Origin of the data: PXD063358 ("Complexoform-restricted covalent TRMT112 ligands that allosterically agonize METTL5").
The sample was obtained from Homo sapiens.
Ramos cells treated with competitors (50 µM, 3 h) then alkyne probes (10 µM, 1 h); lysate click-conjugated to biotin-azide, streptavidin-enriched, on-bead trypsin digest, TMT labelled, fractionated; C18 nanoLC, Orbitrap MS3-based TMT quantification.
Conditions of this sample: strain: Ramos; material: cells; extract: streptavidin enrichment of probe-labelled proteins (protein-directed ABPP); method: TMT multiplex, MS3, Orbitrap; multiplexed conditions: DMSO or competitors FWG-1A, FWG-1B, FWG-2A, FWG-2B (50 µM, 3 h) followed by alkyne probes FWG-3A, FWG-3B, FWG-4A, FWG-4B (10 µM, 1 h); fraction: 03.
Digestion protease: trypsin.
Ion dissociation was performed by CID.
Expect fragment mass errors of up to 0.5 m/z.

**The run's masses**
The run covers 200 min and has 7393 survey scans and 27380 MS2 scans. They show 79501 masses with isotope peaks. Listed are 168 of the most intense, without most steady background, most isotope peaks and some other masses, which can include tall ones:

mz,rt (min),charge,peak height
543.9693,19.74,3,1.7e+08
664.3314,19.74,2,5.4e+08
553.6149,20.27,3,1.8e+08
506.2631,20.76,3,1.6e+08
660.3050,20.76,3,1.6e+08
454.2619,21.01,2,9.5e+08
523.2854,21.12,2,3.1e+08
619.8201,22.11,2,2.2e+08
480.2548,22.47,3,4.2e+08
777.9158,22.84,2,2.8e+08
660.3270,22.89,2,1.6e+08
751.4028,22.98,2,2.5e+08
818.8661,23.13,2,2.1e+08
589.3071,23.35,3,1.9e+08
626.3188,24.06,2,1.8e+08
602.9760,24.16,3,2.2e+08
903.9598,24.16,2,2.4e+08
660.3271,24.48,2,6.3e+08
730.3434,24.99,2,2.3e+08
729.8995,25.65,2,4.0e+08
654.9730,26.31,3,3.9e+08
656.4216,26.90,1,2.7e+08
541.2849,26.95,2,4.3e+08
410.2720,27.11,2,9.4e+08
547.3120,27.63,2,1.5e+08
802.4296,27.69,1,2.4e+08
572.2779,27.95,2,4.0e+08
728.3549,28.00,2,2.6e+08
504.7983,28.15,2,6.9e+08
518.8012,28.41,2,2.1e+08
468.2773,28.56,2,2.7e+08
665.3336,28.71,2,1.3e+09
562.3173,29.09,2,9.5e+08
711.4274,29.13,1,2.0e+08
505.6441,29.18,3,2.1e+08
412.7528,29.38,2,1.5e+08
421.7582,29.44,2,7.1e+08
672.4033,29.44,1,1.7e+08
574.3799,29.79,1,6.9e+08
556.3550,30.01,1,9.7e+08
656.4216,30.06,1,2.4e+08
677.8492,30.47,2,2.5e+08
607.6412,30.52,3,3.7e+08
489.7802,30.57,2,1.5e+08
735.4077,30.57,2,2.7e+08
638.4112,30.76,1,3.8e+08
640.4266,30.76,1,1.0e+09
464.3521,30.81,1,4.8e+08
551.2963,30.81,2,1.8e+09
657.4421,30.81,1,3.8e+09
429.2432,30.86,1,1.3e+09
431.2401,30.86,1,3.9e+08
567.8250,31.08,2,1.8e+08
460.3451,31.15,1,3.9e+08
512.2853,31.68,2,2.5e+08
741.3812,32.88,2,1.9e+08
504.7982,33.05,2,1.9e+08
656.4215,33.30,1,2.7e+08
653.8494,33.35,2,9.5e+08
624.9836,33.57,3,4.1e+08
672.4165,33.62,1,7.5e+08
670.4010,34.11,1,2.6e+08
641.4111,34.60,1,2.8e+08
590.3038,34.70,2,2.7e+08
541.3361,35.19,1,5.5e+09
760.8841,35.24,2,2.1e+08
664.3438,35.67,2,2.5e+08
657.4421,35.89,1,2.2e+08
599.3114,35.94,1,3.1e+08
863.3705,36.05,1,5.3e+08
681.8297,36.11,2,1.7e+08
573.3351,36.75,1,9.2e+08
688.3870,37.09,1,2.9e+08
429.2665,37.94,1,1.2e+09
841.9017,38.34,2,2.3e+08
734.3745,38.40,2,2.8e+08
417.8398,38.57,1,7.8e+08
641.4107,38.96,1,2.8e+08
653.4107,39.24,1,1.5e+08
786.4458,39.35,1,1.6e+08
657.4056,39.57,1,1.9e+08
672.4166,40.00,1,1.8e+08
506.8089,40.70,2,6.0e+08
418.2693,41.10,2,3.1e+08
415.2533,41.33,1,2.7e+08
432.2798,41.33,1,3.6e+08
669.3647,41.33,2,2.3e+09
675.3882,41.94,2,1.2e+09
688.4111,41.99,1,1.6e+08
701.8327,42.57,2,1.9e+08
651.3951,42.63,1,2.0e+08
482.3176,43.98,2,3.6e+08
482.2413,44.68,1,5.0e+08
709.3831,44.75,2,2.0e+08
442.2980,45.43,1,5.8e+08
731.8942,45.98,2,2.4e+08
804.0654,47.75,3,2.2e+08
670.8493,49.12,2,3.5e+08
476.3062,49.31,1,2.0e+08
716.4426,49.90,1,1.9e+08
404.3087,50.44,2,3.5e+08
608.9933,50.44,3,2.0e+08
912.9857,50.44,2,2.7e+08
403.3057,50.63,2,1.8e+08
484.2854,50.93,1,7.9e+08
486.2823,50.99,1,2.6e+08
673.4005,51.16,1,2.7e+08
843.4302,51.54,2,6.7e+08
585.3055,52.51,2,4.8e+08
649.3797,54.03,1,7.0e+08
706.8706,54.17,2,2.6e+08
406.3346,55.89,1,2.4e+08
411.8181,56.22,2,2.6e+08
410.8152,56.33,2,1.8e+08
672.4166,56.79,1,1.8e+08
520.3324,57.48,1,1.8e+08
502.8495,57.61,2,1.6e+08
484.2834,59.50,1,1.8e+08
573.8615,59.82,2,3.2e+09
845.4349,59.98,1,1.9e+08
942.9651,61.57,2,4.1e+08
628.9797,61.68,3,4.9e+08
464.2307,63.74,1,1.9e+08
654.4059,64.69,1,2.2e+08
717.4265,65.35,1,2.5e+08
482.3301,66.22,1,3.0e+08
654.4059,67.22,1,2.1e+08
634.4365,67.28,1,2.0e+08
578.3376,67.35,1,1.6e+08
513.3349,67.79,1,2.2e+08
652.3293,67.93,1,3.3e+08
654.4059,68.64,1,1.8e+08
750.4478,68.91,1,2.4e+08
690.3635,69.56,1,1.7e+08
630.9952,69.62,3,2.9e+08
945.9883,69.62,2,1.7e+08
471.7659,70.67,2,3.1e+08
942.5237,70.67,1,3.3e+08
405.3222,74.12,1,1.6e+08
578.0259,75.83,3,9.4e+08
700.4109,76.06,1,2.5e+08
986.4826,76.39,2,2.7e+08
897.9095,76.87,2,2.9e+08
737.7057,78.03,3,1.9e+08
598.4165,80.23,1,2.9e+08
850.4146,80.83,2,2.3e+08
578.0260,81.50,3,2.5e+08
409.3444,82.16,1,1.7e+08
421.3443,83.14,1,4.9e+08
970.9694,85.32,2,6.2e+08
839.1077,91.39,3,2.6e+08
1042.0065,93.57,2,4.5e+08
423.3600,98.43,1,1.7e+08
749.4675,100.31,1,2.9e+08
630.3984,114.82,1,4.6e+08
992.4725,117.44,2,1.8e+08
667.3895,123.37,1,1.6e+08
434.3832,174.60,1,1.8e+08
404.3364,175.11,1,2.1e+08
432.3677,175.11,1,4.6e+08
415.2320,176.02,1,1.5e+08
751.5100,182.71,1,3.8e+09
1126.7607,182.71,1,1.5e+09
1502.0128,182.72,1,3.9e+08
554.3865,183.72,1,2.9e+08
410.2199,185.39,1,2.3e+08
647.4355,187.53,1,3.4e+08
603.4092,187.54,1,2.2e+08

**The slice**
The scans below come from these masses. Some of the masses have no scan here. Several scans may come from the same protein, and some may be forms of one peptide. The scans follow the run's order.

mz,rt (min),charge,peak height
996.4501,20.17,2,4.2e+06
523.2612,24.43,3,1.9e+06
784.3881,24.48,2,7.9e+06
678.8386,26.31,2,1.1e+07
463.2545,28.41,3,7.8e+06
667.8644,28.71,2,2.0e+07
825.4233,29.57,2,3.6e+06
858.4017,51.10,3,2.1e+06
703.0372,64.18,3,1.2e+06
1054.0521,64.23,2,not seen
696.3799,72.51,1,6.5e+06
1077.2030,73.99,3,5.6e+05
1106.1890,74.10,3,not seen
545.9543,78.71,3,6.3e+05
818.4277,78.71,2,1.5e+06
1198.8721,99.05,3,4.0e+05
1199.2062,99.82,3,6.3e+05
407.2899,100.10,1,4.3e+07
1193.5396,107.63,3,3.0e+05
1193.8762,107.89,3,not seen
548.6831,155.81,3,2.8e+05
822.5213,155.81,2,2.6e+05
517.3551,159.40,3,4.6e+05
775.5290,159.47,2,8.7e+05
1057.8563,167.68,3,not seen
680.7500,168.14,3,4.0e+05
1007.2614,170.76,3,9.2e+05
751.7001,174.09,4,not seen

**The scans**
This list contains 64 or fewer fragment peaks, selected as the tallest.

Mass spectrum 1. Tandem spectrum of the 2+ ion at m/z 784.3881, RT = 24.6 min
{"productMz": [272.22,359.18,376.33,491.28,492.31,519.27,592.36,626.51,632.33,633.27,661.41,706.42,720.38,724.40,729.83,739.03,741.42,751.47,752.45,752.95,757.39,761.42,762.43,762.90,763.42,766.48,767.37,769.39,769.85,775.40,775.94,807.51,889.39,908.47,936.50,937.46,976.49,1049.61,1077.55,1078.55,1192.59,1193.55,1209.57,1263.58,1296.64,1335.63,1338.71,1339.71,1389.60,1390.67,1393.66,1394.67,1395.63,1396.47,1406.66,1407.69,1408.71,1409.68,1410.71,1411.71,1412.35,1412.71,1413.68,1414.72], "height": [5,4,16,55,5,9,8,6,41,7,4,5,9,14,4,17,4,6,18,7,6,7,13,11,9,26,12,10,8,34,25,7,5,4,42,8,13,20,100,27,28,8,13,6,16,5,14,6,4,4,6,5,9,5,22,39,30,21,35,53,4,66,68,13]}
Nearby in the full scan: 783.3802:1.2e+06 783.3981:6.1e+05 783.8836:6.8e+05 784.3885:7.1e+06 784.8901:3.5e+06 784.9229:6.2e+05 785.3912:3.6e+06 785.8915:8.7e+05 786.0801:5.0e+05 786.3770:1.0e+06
Ion assignments:
- 272.22: y2
- 359.18: y3
- 376.33: b1
- 491.28: b2
- 492.31: b2 iso1
- 519.27: y4
- 592.36: b3
- 632.33: y5
- 633.27: y5 iso1
- 661.41: b4-H2O
- 761.42: y6
- 775.40: parent-H2O^2
- 807.51: b5
- 889.39: y7
- 908.47: a6
- 936.50: b6
- 937.46: b6 iso1
- 976.49: y8
- 1049.61: b7
- 1077.55: y9
- 1078.55: y9 iso1
- 1192.59: y10
- 1193.55: y10 iso1
- 1209.57: b8
- 1296.64: b9
- 1393.66: b10
- 1394.67: b10 iso1
Assignment: [+304.2071]-ADTSQEIC[+57.0215]SPR
Est. probability: 99%
Source protein: Nuclear pore complex protein Nup98-Nup96 (NUP98, P52948)

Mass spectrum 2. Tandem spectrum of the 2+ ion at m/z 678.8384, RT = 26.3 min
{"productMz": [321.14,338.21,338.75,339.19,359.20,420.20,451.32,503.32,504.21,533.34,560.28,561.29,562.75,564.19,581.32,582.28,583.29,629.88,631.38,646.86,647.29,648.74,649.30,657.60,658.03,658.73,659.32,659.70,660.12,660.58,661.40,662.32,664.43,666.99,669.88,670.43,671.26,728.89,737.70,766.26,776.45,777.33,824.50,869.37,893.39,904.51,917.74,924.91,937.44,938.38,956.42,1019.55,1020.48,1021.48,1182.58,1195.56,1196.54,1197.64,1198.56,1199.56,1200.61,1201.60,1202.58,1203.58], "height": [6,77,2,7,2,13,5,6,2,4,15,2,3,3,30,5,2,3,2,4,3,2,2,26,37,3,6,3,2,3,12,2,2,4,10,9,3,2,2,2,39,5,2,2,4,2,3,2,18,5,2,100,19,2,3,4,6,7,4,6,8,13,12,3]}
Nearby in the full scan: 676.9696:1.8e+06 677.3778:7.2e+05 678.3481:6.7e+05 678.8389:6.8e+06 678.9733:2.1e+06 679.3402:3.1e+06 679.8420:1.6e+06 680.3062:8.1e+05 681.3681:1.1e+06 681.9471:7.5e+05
Ion assignments:
- 321.14: y2-NH3
- 338.21: y2
- 420.20: b1
- 533.34: b2
- 564.19: y4-NH3
- 581.32: y4
- 582.28: y4 iso1
- 661.40: b3
- 662.32: b3 iso1
- 669.88: parent-H2O^2
- 776.45: b4
- 777.33: b4 iso1
- 904.51: b5
- 937.44: y7
- 938.38: y7 iso1
- 1019.55: b6
- 1020.48: b6 iso1
- 1182.58: b7
Assignment: [+304.2071]-DLQDQDYR
Est. probability: 99%
Source protein: RNA-binding protein 6 (RBM6, P78332)

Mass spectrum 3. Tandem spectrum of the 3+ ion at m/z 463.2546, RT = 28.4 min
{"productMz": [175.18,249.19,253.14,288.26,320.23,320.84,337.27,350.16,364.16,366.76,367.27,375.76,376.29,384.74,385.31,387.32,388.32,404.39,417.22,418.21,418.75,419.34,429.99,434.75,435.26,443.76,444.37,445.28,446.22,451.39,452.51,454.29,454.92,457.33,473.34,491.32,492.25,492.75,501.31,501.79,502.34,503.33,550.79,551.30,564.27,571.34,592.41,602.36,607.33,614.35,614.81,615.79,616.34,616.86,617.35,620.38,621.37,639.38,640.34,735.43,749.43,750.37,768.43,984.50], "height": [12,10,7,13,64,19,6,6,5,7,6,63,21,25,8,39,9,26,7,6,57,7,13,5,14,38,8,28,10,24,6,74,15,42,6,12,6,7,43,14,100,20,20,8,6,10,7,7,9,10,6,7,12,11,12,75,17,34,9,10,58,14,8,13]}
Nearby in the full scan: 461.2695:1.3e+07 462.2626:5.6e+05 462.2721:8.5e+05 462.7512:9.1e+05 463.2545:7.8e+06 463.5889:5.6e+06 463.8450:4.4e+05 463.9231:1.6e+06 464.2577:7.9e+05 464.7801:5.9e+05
Ion assignments:
- 175.18: y1
- 288.26: y2
- 320.23: y5^2
- 376.29: a1
- 384.74: y6^2
- 387.32: y3
- 388.32: y3 iso1
- 404.39: b1
- 434.75: b5-H2O^2
- 443.76: b5^2
- 457.33: parent-H2O^3
- 473.34: b2-H2O
- 491.32: b2
- 501.31: b6^2
- 502.34: y4
- 503.33: y4 iso1
- 550.79: b7^2
- 592.41: a3
- 602.36: b3-H2O
- 607.33: b8^2
- 620.38: b3
- 621.37: b3 iso1
- 639.38: y5
- 640.34: y5 iso1
- 749.43: b4
- 750.37: b4 iso1
- 768.43: y6
- 984.50: y8
Assignment: [+304.2071]-VSEEHDVLR
Est. probability: 99%
Source protein: Hematopoietic lineage cell-specific protein (HCLS1, P14317)

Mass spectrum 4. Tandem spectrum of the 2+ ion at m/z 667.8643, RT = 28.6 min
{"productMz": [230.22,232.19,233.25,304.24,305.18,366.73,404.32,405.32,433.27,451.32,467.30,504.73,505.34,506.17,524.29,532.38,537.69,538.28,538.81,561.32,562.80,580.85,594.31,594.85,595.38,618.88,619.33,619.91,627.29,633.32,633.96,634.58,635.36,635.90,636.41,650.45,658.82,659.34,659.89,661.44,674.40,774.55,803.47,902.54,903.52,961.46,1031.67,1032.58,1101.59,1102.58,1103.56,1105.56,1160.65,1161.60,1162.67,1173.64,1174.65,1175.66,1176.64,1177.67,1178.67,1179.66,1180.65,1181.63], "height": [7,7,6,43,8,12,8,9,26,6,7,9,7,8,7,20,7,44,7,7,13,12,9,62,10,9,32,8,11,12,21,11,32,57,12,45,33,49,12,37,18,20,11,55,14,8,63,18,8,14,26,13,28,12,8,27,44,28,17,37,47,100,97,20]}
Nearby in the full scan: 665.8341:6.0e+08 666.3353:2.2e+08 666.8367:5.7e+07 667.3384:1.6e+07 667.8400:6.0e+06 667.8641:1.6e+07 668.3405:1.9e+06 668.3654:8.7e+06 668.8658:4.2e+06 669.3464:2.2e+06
Ion assignments:
- 304.24: y2
- 405.32: a1
- 433.27: y3 or b1
- 532.38: b2
- 561.32: y4
- 633.32: a3
- 659.34: parent-H2O^2
- 661.44: b3
- 674.40: y5
- 774.55: b4
- 803.47: y6
- 902.54: y7
- 903.52: y7 iso1
- 1031.67: b6
- 1032.58: b6 iso1
- 1160.65: b7
- 1161.60: b7 iso1
Assignment: [+304.2071]-QVELQEER
Est. probability: 90%
Alternatives: [+304.2071]-LNELQEER [10%]
Source protein: Kinesin-like protein KIFC1 (KIFC1, Q9BW19)

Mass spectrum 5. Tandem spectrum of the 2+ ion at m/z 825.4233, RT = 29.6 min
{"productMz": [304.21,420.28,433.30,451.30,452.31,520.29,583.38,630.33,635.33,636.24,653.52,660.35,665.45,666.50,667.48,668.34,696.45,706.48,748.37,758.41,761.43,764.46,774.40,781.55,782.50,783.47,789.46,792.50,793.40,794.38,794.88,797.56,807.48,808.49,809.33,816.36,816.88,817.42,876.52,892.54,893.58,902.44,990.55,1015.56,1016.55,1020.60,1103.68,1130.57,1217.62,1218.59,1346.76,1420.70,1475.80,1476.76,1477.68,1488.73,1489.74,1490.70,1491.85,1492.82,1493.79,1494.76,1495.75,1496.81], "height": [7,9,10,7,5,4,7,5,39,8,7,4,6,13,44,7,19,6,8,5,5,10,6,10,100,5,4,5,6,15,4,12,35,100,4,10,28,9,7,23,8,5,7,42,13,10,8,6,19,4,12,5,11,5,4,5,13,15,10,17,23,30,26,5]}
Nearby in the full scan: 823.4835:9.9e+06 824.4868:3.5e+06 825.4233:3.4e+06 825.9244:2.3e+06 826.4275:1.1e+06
Ion assignments:
- 304.21: y2
- 433.30: b1 or y3
- 520.29: b2
- 635.33: b3
- 636.24: b3 iso1
- 660.35: y5
- 748.37: b4
- 774.40: y6
- 816.36: parent-H2O^2
- 876.52: b5
- 902.44: y7
- 990.55: b6
- 1015.56: y8
- 1016.55: y8 iso1
- 1103.68: b7
- 1130.57: y9
- 1217.62: y10
- 1218.59: y10 iso1
- 1346.76: b9
- 1475.80: b10
- 1476.76: b10 iso1
Assignment: [+304.2071]-QSDIQNLNEER
Est. probability: 99%
Source protein: GATOR2 complex protein MIOS (MIOS, Q9NXC5)

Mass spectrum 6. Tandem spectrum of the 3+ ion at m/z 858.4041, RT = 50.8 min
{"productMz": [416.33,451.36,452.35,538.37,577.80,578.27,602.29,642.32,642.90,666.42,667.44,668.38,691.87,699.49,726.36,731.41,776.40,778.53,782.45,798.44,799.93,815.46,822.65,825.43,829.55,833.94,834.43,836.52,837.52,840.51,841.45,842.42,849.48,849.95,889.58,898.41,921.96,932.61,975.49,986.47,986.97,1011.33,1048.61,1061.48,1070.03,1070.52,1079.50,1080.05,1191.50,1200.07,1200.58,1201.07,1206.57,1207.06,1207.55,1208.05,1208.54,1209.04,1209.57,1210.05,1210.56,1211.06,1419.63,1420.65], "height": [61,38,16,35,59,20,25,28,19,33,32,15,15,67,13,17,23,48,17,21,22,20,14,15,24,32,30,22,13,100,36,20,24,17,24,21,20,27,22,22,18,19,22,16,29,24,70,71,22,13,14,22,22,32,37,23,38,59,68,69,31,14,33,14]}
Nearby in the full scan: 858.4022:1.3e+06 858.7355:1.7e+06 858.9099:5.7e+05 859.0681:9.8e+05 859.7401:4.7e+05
Ion assignments:
- 416.33: y3
- 577.80: b8^2
- 602.29: y5
- 642.32: b9^2
- 691.87: b10^2
- 726.36: b11-H2O^2
- 731.41: y6
- 799.93: b12^2
- 825.43: y14^2
- 921.96: b14^2
- 975.49: y8
- 986.47: b15^2
- 1061.48: y19^2
- 1070.52: b17-H2O^2
- 1079.50: b17^2
- 1191.50: y10
- 1200.07: b19^2
- 1419.63: y12
- 1420.65: y12 iso1
Assignment: [+304.2071]-FSSAARDDEVSEDEEADQLR
Est. probability: 99%
Source protein: Peroxisomal leader peptide-processing protease (TYSND1, Q2T9J0)

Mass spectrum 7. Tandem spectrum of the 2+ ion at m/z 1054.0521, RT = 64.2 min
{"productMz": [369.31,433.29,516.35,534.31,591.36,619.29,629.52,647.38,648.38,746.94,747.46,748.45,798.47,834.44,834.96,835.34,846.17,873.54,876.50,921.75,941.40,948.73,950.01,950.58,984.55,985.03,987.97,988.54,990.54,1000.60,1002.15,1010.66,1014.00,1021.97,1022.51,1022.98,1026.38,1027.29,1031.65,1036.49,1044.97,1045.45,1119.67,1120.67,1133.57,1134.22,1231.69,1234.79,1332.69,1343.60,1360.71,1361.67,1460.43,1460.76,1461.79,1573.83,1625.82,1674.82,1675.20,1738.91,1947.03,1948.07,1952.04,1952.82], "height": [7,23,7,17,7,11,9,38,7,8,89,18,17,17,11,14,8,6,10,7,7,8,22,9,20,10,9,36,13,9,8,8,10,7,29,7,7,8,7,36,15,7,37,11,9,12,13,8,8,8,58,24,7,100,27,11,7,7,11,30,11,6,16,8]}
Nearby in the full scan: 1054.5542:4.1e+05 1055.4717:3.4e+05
Ion assignments:
- 369.31: y3
- 433.29: b1
- 516.35: b2-H2O
- 534.31: b2
- 619.29: a3
- 629.52: b3-H2O
- 647.38: b3
- 648.38: b3 iso1
- 747.46: y7
- 748.45: y7 iso1
- 873.54: b5
- 876.50: y8
- 988.54: b6
- 1044.97: parent-H2O^2
- 1119.67: y10
- 1120.67: y10 iso1
- 1231.69: b8
- 1234.79: y11
- 1332.69: a9
- 1343.60: b9-NH3
- 1360.71: b9
- 1361.67: b9 iso1
- 1460.76: y13
- 1461.79: y13 iso1
- 1573.83: y14
- 1625.82: b12
- 1674.82: y15
- 1738.91: b13
Assignment: [+304.2071]-QTLPEDNEEPPALPPR
Est. probability: 99%
Source protein: Hematopoietic lineage cell-specific protein (HCLS1, P14317)

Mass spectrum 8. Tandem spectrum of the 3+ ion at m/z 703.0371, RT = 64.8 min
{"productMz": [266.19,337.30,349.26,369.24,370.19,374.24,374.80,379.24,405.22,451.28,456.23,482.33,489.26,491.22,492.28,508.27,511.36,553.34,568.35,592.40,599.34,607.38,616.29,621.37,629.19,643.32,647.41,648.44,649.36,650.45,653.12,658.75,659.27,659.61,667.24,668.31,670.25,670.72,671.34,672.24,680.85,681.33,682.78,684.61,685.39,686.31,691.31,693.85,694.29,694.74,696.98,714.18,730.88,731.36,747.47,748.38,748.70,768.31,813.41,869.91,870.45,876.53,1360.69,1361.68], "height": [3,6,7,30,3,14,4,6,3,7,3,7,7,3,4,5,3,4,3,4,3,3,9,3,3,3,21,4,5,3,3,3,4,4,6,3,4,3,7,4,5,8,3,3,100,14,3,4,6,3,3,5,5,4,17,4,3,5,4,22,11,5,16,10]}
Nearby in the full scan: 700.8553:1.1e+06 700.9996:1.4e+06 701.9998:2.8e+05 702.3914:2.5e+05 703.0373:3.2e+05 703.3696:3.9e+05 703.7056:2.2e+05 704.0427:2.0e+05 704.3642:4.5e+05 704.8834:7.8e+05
Same neutral mass as scan 7, at another charge. Recurring here: scan 7's b3, b9, y3, y7 and y8.
Ion assignments:
- 369.24: y3
- 370.19: y3 iso1
- 374.24: y7^2
- 405.22: a1
- 482.33: y4
- 553.34: y5
- 616.29: b8^2
- 647.41: b3
- 648.44: b3 iso1
- 680.85: b9^2
- 730.88: y13^2
- 747.47: y7
- 748.38: y7 iso1
- 813.41: b12^2
- 869.91: b13^2
- 876.53: y8
- 1360.69: b9
- 1361.68: b9 iso1
Assignment: [+304.2071]-QTLPEDNEEPPALPPR
Est. probability: 99%
Source protein: Hematopoietic lineage cell-specific protein (HCLS1, P14317)

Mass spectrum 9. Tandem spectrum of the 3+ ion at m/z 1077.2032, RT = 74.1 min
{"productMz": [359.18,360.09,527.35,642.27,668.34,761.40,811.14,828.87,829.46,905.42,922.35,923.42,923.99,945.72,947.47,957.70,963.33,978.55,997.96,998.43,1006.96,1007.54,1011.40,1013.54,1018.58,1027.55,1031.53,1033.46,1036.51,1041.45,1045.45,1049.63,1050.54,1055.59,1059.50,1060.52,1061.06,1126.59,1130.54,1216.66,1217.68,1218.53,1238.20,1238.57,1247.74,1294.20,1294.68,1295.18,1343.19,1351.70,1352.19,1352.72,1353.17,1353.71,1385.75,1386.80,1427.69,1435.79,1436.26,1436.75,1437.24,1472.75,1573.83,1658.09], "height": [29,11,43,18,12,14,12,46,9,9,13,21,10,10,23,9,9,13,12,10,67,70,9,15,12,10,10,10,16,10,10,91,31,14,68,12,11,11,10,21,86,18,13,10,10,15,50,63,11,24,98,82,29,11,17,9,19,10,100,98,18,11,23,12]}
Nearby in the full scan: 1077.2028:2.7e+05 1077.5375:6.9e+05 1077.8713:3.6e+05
Ion assignments:
- 359.18: y3
- 527.35: y5
- 642.27: y6
- 828.87: y12^2
- 923.42: y14^2
- 978.55: b7
- 1006.96: y16^2
- 1031.53: b8-H2O
- 1049.63: b8
- 1050.54: b8 iso1
- 1126.59: y19^2
- 1217.68: b10
- 1218.53: b10 iso1
- 1238.20: b19^2
- 1294.68: b20^2
- 1343.19: b21-H2O^2
- 1352.19: b21^2
- 1385.75: b12
- 1386.80: b12 iso1
- 1436.26: b23^2
- 1472.75: b13
- 1573.83: b14
Assignment: [+304.2071]-SLN[+0.9840]GGDEAPAPASTPQEDK[+304.2071]LDPAPEN
Est. probability: 80%
Alternatives: another sequence or form [20%]
Source protein: Differentially expressed in FDCP 6 homolog (DEF6, Q9H4E7), if the peptide is right

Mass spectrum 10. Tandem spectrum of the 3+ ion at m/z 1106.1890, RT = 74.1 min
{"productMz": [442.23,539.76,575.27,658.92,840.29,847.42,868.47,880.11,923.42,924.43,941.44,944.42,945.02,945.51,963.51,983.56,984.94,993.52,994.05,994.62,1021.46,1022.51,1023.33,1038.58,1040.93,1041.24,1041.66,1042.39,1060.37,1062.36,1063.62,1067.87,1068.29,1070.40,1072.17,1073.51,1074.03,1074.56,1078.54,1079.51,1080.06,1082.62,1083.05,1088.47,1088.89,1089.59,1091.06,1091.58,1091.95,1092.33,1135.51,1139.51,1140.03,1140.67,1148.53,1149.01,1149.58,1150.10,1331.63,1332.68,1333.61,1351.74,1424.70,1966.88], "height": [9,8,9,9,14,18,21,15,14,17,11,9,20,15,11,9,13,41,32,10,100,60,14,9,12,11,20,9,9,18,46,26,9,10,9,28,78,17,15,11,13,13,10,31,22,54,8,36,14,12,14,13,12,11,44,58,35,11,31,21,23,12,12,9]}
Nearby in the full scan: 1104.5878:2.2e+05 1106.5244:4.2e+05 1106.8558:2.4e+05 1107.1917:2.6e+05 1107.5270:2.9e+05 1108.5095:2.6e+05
Ion assignments: no assignments
Assignment: unidentified

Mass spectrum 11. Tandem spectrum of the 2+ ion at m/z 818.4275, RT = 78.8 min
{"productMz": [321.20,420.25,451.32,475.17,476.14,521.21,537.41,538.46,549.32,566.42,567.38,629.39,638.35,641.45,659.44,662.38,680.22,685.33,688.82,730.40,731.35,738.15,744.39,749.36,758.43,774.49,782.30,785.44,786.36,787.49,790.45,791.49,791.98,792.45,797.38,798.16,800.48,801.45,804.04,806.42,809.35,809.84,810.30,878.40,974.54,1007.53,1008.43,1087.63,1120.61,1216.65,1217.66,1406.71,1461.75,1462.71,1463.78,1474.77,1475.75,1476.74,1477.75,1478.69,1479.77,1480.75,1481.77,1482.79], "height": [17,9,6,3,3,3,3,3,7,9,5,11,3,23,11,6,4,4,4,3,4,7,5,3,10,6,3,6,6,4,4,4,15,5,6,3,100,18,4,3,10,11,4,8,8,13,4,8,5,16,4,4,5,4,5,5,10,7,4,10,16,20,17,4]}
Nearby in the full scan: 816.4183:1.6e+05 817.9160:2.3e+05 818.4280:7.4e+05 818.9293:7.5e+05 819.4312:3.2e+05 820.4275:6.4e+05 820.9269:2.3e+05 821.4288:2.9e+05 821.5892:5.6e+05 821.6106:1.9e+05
Ion assignments:
- 420.25: b1
- 549.32: b2
- 629.39: y5
- 662.38: b3
- 731.35: b4-H2O
- 749.36: b4
- 758.43: y6
- 809.35: parent-H2O^2
- 878.40: b5
- 974.54: y8
- 1007.53: b6
- 1008.43: b6 iso1
- 1087.63: y9
- 1120.61: b7
- 1216.65: y10
- 1461.75: b10
- 1462.71: b10 iso1
Assignment: [+304.2071]-DELSEEINNLR
Est. probability: 99%
Source protein: Retrotransposon-derived protein PEG10 (PEG10, Q86TG7)

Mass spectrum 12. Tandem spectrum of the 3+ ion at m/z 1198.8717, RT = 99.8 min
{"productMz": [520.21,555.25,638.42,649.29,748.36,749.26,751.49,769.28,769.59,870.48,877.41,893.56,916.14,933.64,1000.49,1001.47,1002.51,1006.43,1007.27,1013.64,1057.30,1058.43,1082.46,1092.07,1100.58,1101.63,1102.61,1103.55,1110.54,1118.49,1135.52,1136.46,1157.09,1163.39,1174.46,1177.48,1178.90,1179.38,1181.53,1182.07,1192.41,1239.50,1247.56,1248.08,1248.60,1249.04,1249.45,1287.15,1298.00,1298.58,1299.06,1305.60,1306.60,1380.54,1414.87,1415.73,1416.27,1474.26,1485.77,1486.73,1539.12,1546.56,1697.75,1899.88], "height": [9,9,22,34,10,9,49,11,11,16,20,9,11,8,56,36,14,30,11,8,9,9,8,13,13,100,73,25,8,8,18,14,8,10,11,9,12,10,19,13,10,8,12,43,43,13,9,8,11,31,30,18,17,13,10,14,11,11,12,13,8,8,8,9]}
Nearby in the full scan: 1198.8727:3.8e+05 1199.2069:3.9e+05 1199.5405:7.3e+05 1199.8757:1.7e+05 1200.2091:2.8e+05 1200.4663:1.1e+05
Ion assignments:
- 520.21: y4
- 649.29: y5
- 748.36: y6
- 877.41: y7
- 893.56: b15^2
- 1000.49: b7
- 1001.47: b7 iso1
- 1006.43: y8
- 1007.27: y8 iso1
- 1101.63: b8
- 1102.61: b8 iso1
- 1118.49: y9-NH3
- 1135.52: y9
- 1136.46: y9 iso1
- 1174.46: y10-H2O
- 1192.41: y10
- 1247.56: y22^2
- 1298.00: y23^2
- 1305.60: y11
- 1306.60: y11 iso1
- 1485.77: b12
- 1486.73: b12 iso1
Assignment: [+304.2071]-SISGSTYTPSEAGNELDM[+15.9949]ELGEEEVEEESR
Est. probability: 90%
Source protein: Repressor of RNA polymerase III transcription MAF1 homolog (MAF1, Q9H063)

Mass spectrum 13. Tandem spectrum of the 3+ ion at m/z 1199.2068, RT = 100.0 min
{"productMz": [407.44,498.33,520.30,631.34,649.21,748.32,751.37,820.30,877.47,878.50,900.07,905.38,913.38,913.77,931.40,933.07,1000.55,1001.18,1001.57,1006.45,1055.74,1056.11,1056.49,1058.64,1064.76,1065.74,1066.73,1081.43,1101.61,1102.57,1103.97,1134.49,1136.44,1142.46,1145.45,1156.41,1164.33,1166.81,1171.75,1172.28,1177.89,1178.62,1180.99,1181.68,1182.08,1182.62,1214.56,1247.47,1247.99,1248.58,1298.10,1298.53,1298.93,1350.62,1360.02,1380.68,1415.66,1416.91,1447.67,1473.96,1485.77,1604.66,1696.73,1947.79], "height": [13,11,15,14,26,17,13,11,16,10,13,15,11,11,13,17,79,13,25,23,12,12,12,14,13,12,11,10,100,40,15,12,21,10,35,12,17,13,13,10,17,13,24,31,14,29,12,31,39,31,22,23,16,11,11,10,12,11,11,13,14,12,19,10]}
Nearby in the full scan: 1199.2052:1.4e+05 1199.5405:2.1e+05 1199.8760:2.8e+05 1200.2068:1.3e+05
Ion assignments:
- 520.30: y4
- 631.34: b4-H2O or y5-H2O
- 649.21: y5
- 748.32: y6
- 877.47: y7
- 878.50: y7 iso1
- 905.38: y15^2
- 1000.55: b7
- 1006.45: y8
- 1055.74: y18^2
- 1101.61: b8
- 1102.57: b8 iso1
- 1145.45: b19^2
- 1247.99: y22^2
- 1298.53: y23^2
- 1350.62: b23-H2O^2
- 1360.02: b23^2
- 1473.96: b25^2 or y26^2
- 1485.77: b12
- 1696.73: y14
Assignment: [+304.2071]-SISGSTYTPSEAGNELDM[+15.9949]ELGEEEVEEESR at M+1
Est. probability: 85%
Alternatives: another sequence or form [15%]
Source protein: Repressor of RNA polymerase III transcription MAF1 homolog (MAF1, Q9H063)

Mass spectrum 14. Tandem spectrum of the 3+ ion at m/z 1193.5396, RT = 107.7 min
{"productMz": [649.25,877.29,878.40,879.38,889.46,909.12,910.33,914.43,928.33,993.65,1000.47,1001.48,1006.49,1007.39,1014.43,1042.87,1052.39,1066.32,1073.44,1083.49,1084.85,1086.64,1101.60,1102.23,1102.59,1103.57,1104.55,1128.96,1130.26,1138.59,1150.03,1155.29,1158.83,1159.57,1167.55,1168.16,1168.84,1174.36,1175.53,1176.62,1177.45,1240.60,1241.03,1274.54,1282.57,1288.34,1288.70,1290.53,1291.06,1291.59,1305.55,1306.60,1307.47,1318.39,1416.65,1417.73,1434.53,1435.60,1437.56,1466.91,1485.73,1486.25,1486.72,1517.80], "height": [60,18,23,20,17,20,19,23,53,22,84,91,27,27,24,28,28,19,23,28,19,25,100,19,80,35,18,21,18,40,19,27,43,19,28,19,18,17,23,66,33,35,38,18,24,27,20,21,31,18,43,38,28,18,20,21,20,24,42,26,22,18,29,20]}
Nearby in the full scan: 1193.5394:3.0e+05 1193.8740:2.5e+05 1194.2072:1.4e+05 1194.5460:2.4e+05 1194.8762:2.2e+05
Against scan 12, the neutral mass is about 16.00 Da lighter. The peaks in common include that scan's b7, b8, b12, y5, y7, y8 and y11.
Ion assignments:
- 649.25: y5
- 877.29: y7
- 1000.47: b7
- 1006.49: y8
- 1007.39: b17^2
- 1101.60: b8
- 1290.53: y23^2
- 1305.55: y11
- 1306.60: y11 iso1
- 1434.53: y12
- 1485.73: b12
Assignment: [+304.2071]-SISGSTYTPSEAGNELDMELGEEEVEEESR
Est. probability: 90%
Source protein: Repressor of RNA polymerase III transcription MAF1 homolog (MAF1, Q9H063)

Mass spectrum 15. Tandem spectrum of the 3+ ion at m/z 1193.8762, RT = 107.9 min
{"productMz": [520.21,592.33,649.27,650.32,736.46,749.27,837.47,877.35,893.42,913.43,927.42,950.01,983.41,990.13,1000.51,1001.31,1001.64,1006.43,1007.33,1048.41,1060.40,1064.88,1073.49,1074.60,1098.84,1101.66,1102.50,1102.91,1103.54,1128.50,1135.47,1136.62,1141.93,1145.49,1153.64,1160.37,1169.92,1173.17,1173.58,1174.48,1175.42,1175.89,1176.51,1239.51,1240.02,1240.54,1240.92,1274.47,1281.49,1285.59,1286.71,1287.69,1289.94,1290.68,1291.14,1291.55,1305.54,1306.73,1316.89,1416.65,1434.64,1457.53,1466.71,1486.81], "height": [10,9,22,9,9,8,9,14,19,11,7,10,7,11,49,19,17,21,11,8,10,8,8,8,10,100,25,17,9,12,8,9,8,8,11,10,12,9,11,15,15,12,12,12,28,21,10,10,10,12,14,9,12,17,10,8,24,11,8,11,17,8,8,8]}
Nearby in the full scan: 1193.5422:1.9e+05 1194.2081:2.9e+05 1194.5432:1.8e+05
Ion assignments:
- 520.21: y4
- 592.33: b3
- 649.27: y5
- 650.32: y5 iso1
- 736.46: b5
- 837.47: b6
- 877.35: y7
- 893.42: b15^2
- 950.01: b16^2
- 1000.51: b7
- 1001.31: b7 iso1
- 1006.43: y8
- 1007.33: y8 iso1
- 1073.49: b18^2 or a8
- 1101.66: b8
- 1102.50: b8 iso1
- 1128.50: b19-H2O^2
- 1135.47: y9
- 1174.48: y10-H2O
- 1240.02: y22^2
- 1285.59: b10
- 1289.94: y23^2
- 1305.54: y11
- 1306.73: y11 iso1
- 1434.64: y12
Assignment: [+304.2071]-SISGSTYTPSEAGNELDMELGEEEVEEESR at M+1
Est. probability: 90%
Source protein: Repressor of RNA polymerase III transcription MAF1 homolog (MAF1, Q9H063)

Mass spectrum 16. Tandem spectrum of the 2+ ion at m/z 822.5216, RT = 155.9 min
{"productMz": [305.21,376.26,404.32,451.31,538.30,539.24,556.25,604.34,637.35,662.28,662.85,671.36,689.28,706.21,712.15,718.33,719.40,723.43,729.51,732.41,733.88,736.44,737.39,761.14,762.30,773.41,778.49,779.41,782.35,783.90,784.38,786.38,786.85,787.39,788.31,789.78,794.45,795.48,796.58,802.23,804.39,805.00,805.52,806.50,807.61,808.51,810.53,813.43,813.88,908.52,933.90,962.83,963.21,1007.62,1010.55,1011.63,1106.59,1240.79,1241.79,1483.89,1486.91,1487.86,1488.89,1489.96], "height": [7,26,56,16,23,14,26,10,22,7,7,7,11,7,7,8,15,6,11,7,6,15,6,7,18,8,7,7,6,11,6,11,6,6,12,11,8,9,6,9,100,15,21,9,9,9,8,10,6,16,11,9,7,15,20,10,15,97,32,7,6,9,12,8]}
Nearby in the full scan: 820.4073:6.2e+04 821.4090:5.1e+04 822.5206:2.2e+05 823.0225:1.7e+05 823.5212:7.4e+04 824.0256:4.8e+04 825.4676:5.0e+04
Ion assignments:
- 376.26: a1
- 404.32: b1
- 451.31: y1
- 538.30: y2
- 637.35: y3
- 718.33: y4-H2O
- 719.40: y4-NH3
- 736.44: y4
- 737.39: y4 iso1
- 795.48: b4
- 813.43: parent-H2O^2
- 908.52: b5
- 1007.62: b6
- 1106.59: b7
- 1240.79: y8
- 1241.79: y8 iso1
Assignment: [+304.2071]-VPFFIVVSK[+304.2071]
Est. probability: 99%
Source protein: GTP-binding protein 2 (GTPBP2, Q9BX10)

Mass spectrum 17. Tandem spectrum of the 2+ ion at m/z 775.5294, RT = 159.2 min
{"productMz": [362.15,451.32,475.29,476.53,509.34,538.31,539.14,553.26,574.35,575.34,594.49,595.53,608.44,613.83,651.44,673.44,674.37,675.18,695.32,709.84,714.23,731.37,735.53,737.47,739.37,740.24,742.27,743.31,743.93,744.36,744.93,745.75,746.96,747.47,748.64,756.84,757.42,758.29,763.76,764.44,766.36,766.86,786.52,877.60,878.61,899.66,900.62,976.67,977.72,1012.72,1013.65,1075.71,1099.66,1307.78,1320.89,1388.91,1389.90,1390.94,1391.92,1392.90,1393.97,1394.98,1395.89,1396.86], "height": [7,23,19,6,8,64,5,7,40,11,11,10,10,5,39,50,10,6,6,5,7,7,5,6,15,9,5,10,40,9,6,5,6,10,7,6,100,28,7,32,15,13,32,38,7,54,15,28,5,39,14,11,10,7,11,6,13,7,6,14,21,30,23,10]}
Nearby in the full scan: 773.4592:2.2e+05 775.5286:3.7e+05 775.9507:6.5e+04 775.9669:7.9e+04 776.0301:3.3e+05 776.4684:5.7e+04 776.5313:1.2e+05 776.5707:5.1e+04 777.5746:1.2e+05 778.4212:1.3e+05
Ion assignments:
- 362.15: b1
- 451.32: y1
- 475.29: b2
- 538.31: y2
- 539.14: y2 iso1
- 574.35: b3
- 575.34: b3 iso1
- 651.44: y3
- 673.44: b4
- 674.37: b4 iso1
- 747.47: y4-NH3
- 764.44: y4
- 766.36: parent-H2O^2
- 786.52: b5
- 877.60: y5
- 878.61: y5 iso1
- 899.66: b6
- 900.62: b6 iso1
- 976.67: y6
- 977.72: y6 iso1
- 1012.72: b7
- 1013.65: b7 iso1
- 1075.71: y7
- 1099.66: b8
Assignment: [+304.2071]-GLVVLLISK[+304.2071]
Est. probability: 99%
Source protein: All trans-polyprenyl-diphosphate synthase PDSS2 (PDSS2, Q86YH6)

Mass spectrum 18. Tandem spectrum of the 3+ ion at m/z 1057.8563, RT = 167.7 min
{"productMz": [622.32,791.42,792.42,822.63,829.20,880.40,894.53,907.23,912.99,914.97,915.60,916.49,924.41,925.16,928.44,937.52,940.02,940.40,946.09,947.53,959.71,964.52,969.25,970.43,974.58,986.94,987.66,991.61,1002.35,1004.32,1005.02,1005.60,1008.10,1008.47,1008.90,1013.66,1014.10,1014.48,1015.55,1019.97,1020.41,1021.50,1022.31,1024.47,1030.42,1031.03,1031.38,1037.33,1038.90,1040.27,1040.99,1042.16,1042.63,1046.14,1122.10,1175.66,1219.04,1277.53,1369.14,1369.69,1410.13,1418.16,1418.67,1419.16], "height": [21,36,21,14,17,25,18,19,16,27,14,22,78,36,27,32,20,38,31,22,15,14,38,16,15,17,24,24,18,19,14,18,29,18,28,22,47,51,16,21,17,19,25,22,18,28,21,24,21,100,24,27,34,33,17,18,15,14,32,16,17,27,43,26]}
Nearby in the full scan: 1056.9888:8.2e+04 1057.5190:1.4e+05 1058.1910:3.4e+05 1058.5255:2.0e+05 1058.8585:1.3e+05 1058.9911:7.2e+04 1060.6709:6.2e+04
Ion assignments: no assignments
Assignment: unidentified

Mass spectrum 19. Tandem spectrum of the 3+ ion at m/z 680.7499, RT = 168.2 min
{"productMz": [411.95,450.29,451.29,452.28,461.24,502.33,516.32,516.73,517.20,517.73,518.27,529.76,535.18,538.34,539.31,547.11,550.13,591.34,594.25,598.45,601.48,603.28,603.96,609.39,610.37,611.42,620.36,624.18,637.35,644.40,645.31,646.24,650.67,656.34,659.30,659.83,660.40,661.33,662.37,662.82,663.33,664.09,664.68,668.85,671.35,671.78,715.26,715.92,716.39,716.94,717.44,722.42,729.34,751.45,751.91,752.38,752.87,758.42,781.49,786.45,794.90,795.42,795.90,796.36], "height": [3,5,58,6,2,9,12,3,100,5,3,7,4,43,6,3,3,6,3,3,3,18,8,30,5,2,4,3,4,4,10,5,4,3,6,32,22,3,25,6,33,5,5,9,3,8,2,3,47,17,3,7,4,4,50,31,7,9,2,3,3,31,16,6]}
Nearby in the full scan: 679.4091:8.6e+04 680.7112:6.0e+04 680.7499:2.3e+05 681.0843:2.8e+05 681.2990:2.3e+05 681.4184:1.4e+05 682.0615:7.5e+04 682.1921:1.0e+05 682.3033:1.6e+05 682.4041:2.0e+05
Ion assignments:
- 451.29: y1
- 452.28: y1 iso1
- 538.34: y2
- 539.31: y2 iso1
- 603.28: b9^2
- 609.39: y3
- 610.37: y3 iso1
- 659.83: b10^2
- 716.39: b11^2
- 722.42: y4
- 751.91: b12^2
- 758.42: b4
- 795.42: b13^2
Assignment: [+304.2071]-LQLVGTAAM[+15.9949]LLASK[+304.2071]
Est. probability: 90%
Source protein: Cyclin-A1 (CCNA1, P78396) (or a close relative)

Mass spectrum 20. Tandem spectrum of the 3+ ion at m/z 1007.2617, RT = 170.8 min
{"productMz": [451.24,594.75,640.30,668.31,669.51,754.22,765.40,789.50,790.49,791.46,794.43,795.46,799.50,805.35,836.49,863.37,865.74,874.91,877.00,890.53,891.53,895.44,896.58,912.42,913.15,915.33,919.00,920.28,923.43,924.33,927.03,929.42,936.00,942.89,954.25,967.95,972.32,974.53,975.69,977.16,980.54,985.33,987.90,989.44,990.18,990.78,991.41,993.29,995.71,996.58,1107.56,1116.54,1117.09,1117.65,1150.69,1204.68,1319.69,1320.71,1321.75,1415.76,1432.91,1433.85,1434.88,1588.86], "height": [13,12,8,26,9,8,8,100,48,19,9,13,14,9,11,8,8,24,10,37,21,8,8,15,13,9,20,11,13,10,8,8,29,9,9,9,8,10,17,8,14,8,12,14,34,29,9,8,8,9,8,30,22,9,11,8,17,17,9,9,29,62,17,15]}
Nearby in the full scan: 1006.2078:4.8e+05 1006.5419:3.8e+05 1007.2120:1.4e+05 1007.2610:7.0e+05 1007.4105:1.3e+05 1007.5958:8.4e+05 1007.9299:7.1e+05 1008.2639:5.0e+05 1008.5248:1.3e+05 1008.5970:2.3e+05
Ion assignments:
- 451.24: y1
- 640.30: a3
- 668.31: b3
- 669.51: b3 iso1
- 765.40: b4
- 789.50: y4
- 790.49: y4 iso1
- 794.43: y11^2
- 836.49: b5
- 877.00: b14-H2O^2
- 890.53: y5
- 891.53: y5 iso1
- 895.44: a6
- 923.43: b6
- 924.33: b6 iso1
- 936.00: b15^2
- 1107.56: b8
- 1116.54: b18^2
- 1150.69: y7
- 1319.69: b10
- 1320.71: b10 iso1
- 1432.91: b11
Assignment: [+304.2071]-YSLPASPSVILPIQVM[+15.9949]LTPLQK[+304.2071]
Est. probability: 99%
Source protein: RAD50-interacting protein 1 (RINT1, Q6NUQ1)

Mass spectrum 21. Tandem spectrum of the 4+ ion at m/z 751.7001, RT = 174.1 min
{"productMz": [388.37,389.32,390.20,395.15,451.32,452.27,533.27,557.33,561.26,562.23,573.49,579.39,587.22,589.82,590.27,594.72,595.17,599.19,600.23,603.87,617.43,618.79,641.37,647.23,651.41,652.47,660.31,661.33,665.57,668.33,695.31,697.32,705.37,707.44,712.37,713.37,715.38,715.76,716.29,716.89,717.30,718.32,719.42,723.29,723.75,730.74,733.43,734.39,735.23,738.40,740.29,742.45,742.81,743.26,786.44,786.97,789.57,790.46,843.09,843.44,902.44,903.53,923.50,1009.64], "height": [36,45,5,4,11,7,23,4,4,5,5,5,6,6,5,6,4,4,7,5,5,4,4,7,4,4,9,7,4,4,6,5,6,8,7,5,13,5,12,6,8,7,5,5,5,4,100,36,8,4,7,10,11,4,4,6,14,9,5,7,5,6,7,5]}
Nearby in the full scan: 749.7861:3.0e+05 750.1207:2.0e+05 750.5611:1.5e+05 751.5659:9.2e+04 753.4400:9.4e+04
Against scan 20, the neutral mass is about 15.99 Da lighter. Shared peaks include that scan's b3, b6, y1 and y4.
Ion assignments:
- 451.32: y1
- 579.39: y2
- 660.31: b10^2
- 668.33: b3
- 789.57: y4
- 790.46: y4 iso1
- 923.50: b6
Assignment: [+304.2071]-YSLPASPSVILPIQVMLTPLQK[+304.2071]
Est. probability: 90%
Source protein: RAD50-interacting protein 1 (RINT1, Q6NUQ1)

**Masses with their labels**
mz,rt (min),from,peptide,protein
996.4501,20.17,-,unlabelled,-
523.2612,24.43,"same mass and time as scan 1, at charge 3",[+304.2071]-ADTSQEIC[+57.0215]SPR,NUP98
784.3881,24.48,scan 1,[+304.2071]-ADTSQEIC[+57.0215]SPR,NUP98
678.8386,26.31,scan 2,[+304.2071]-DLQDQDYR,RBM6
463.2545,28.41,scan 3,[+304.2071]-VSEEHDVLR,HCLS1
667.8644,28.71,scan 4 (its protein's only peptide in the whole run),[+304.2071]-QVELQEER,KIFC1 (rests on one peptide)
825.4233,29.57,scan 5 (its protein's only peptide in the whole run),[+304.2071]-QSDIQNLNEER,MIOS (rests on one peptide)
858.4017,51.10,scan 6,[+304.2071]-FSSAARDDEVSEDEEADQLR,TYSND1
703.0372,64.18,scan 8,[+304.2071]-QTLPEDNEEPPALPPR,HCLS1
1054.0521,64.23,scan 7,[+304.2071]-QTLPEDNEEPPALPPR,HCLS1
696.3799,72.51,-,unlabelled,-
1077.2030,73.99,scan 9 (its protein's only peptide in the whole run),[+304.2071]-SLN[+0.9840]GGDEAPAPASTPQEDK[+304.2071]LDPAPEN (uncertain),"DEF6, if the peptide is right (rests on one peptide)"
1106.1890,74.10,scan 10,unlabelled,-
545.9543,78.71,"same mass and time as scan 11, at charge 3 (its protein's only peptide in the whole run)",[+304.2071]-DELSEEINNLR,PEG10 (rests on one peptide)
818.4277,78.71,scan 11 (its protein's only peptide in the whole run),[+304.2071]-DELSEEINNLR,PEG10 (rests on one peptide)
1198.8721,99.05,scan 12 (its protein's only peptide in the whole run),[+304.2071]-SISGSTYTPSEAGNELDM[+15.9949]ELGEEEVEEESR,MAF1 (rests on one peptide)
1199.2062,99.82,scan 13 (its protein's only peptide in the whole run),[+304.2071]-SISGSTYTPSEAGNELDM[+15.9949]ELGEEEVEEESR at M+1,MAF1 (rests on one peptide)
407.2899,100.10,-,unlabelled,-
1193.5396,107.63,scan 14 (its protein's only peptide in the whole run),[+304.2071]-SISGSTYTPSEAGNELDMELGEEEVEEESR,MAF1 (rests on one peptide)
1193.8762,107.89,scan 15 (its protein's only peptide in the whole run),[+304.2071]-SISGSTYTPSEAGNELDMELGEEEVEEESR at M+1,MAF1 (rests on one peptide)
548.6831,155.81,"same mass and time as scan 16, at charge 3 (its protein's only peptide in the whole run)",[+304.2071]-VPFFIVVSK[+304.2071],GTPBP2 (rests on one peptide)
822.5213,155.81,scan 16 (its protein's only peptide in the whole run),[+304.2071]-VPFFIVVSK[+304.2071],GTPBP2 (rests on one peptide)
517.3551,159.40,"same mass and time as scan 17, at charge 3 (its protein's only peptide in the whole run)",[+304.2071]-GLVVLLISK[+304.2071],PDSS2 (rests on one peptide)
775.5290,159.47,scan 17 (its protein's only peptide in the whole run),[+304.2071]-GLVVLLISK[+304.2071],PDSS2 (rests on one peptide)
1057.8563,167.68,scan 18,unlabelled,-
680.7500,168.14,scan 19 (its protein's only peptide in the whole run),[+304.2071]-LQLVGTAAM[+15.9949]LLASK[+304.2071],CCNA1 (or a close relative) (rests on one peptide)
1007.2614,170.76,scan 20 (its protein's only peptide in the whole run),[+304.2071]-YSLPASPSVILPIQVM[+15.9949]LTPLQK[+304.2071],RINT1 (rests on one peptide)
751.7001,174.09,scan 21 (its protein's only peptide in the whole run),[+304.2071]-YSLPASPSVILPIQVMLTPLQK[+304.2071],RINT1 (rests on one peptide)

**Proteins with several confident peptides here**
- Scans 3, 7 and 8: 2 peptides of Hematopoietic lineage cell-specific protein (HCLS1, P14317). These scans cover residues 61-69 and 332-347 of its 486 residues.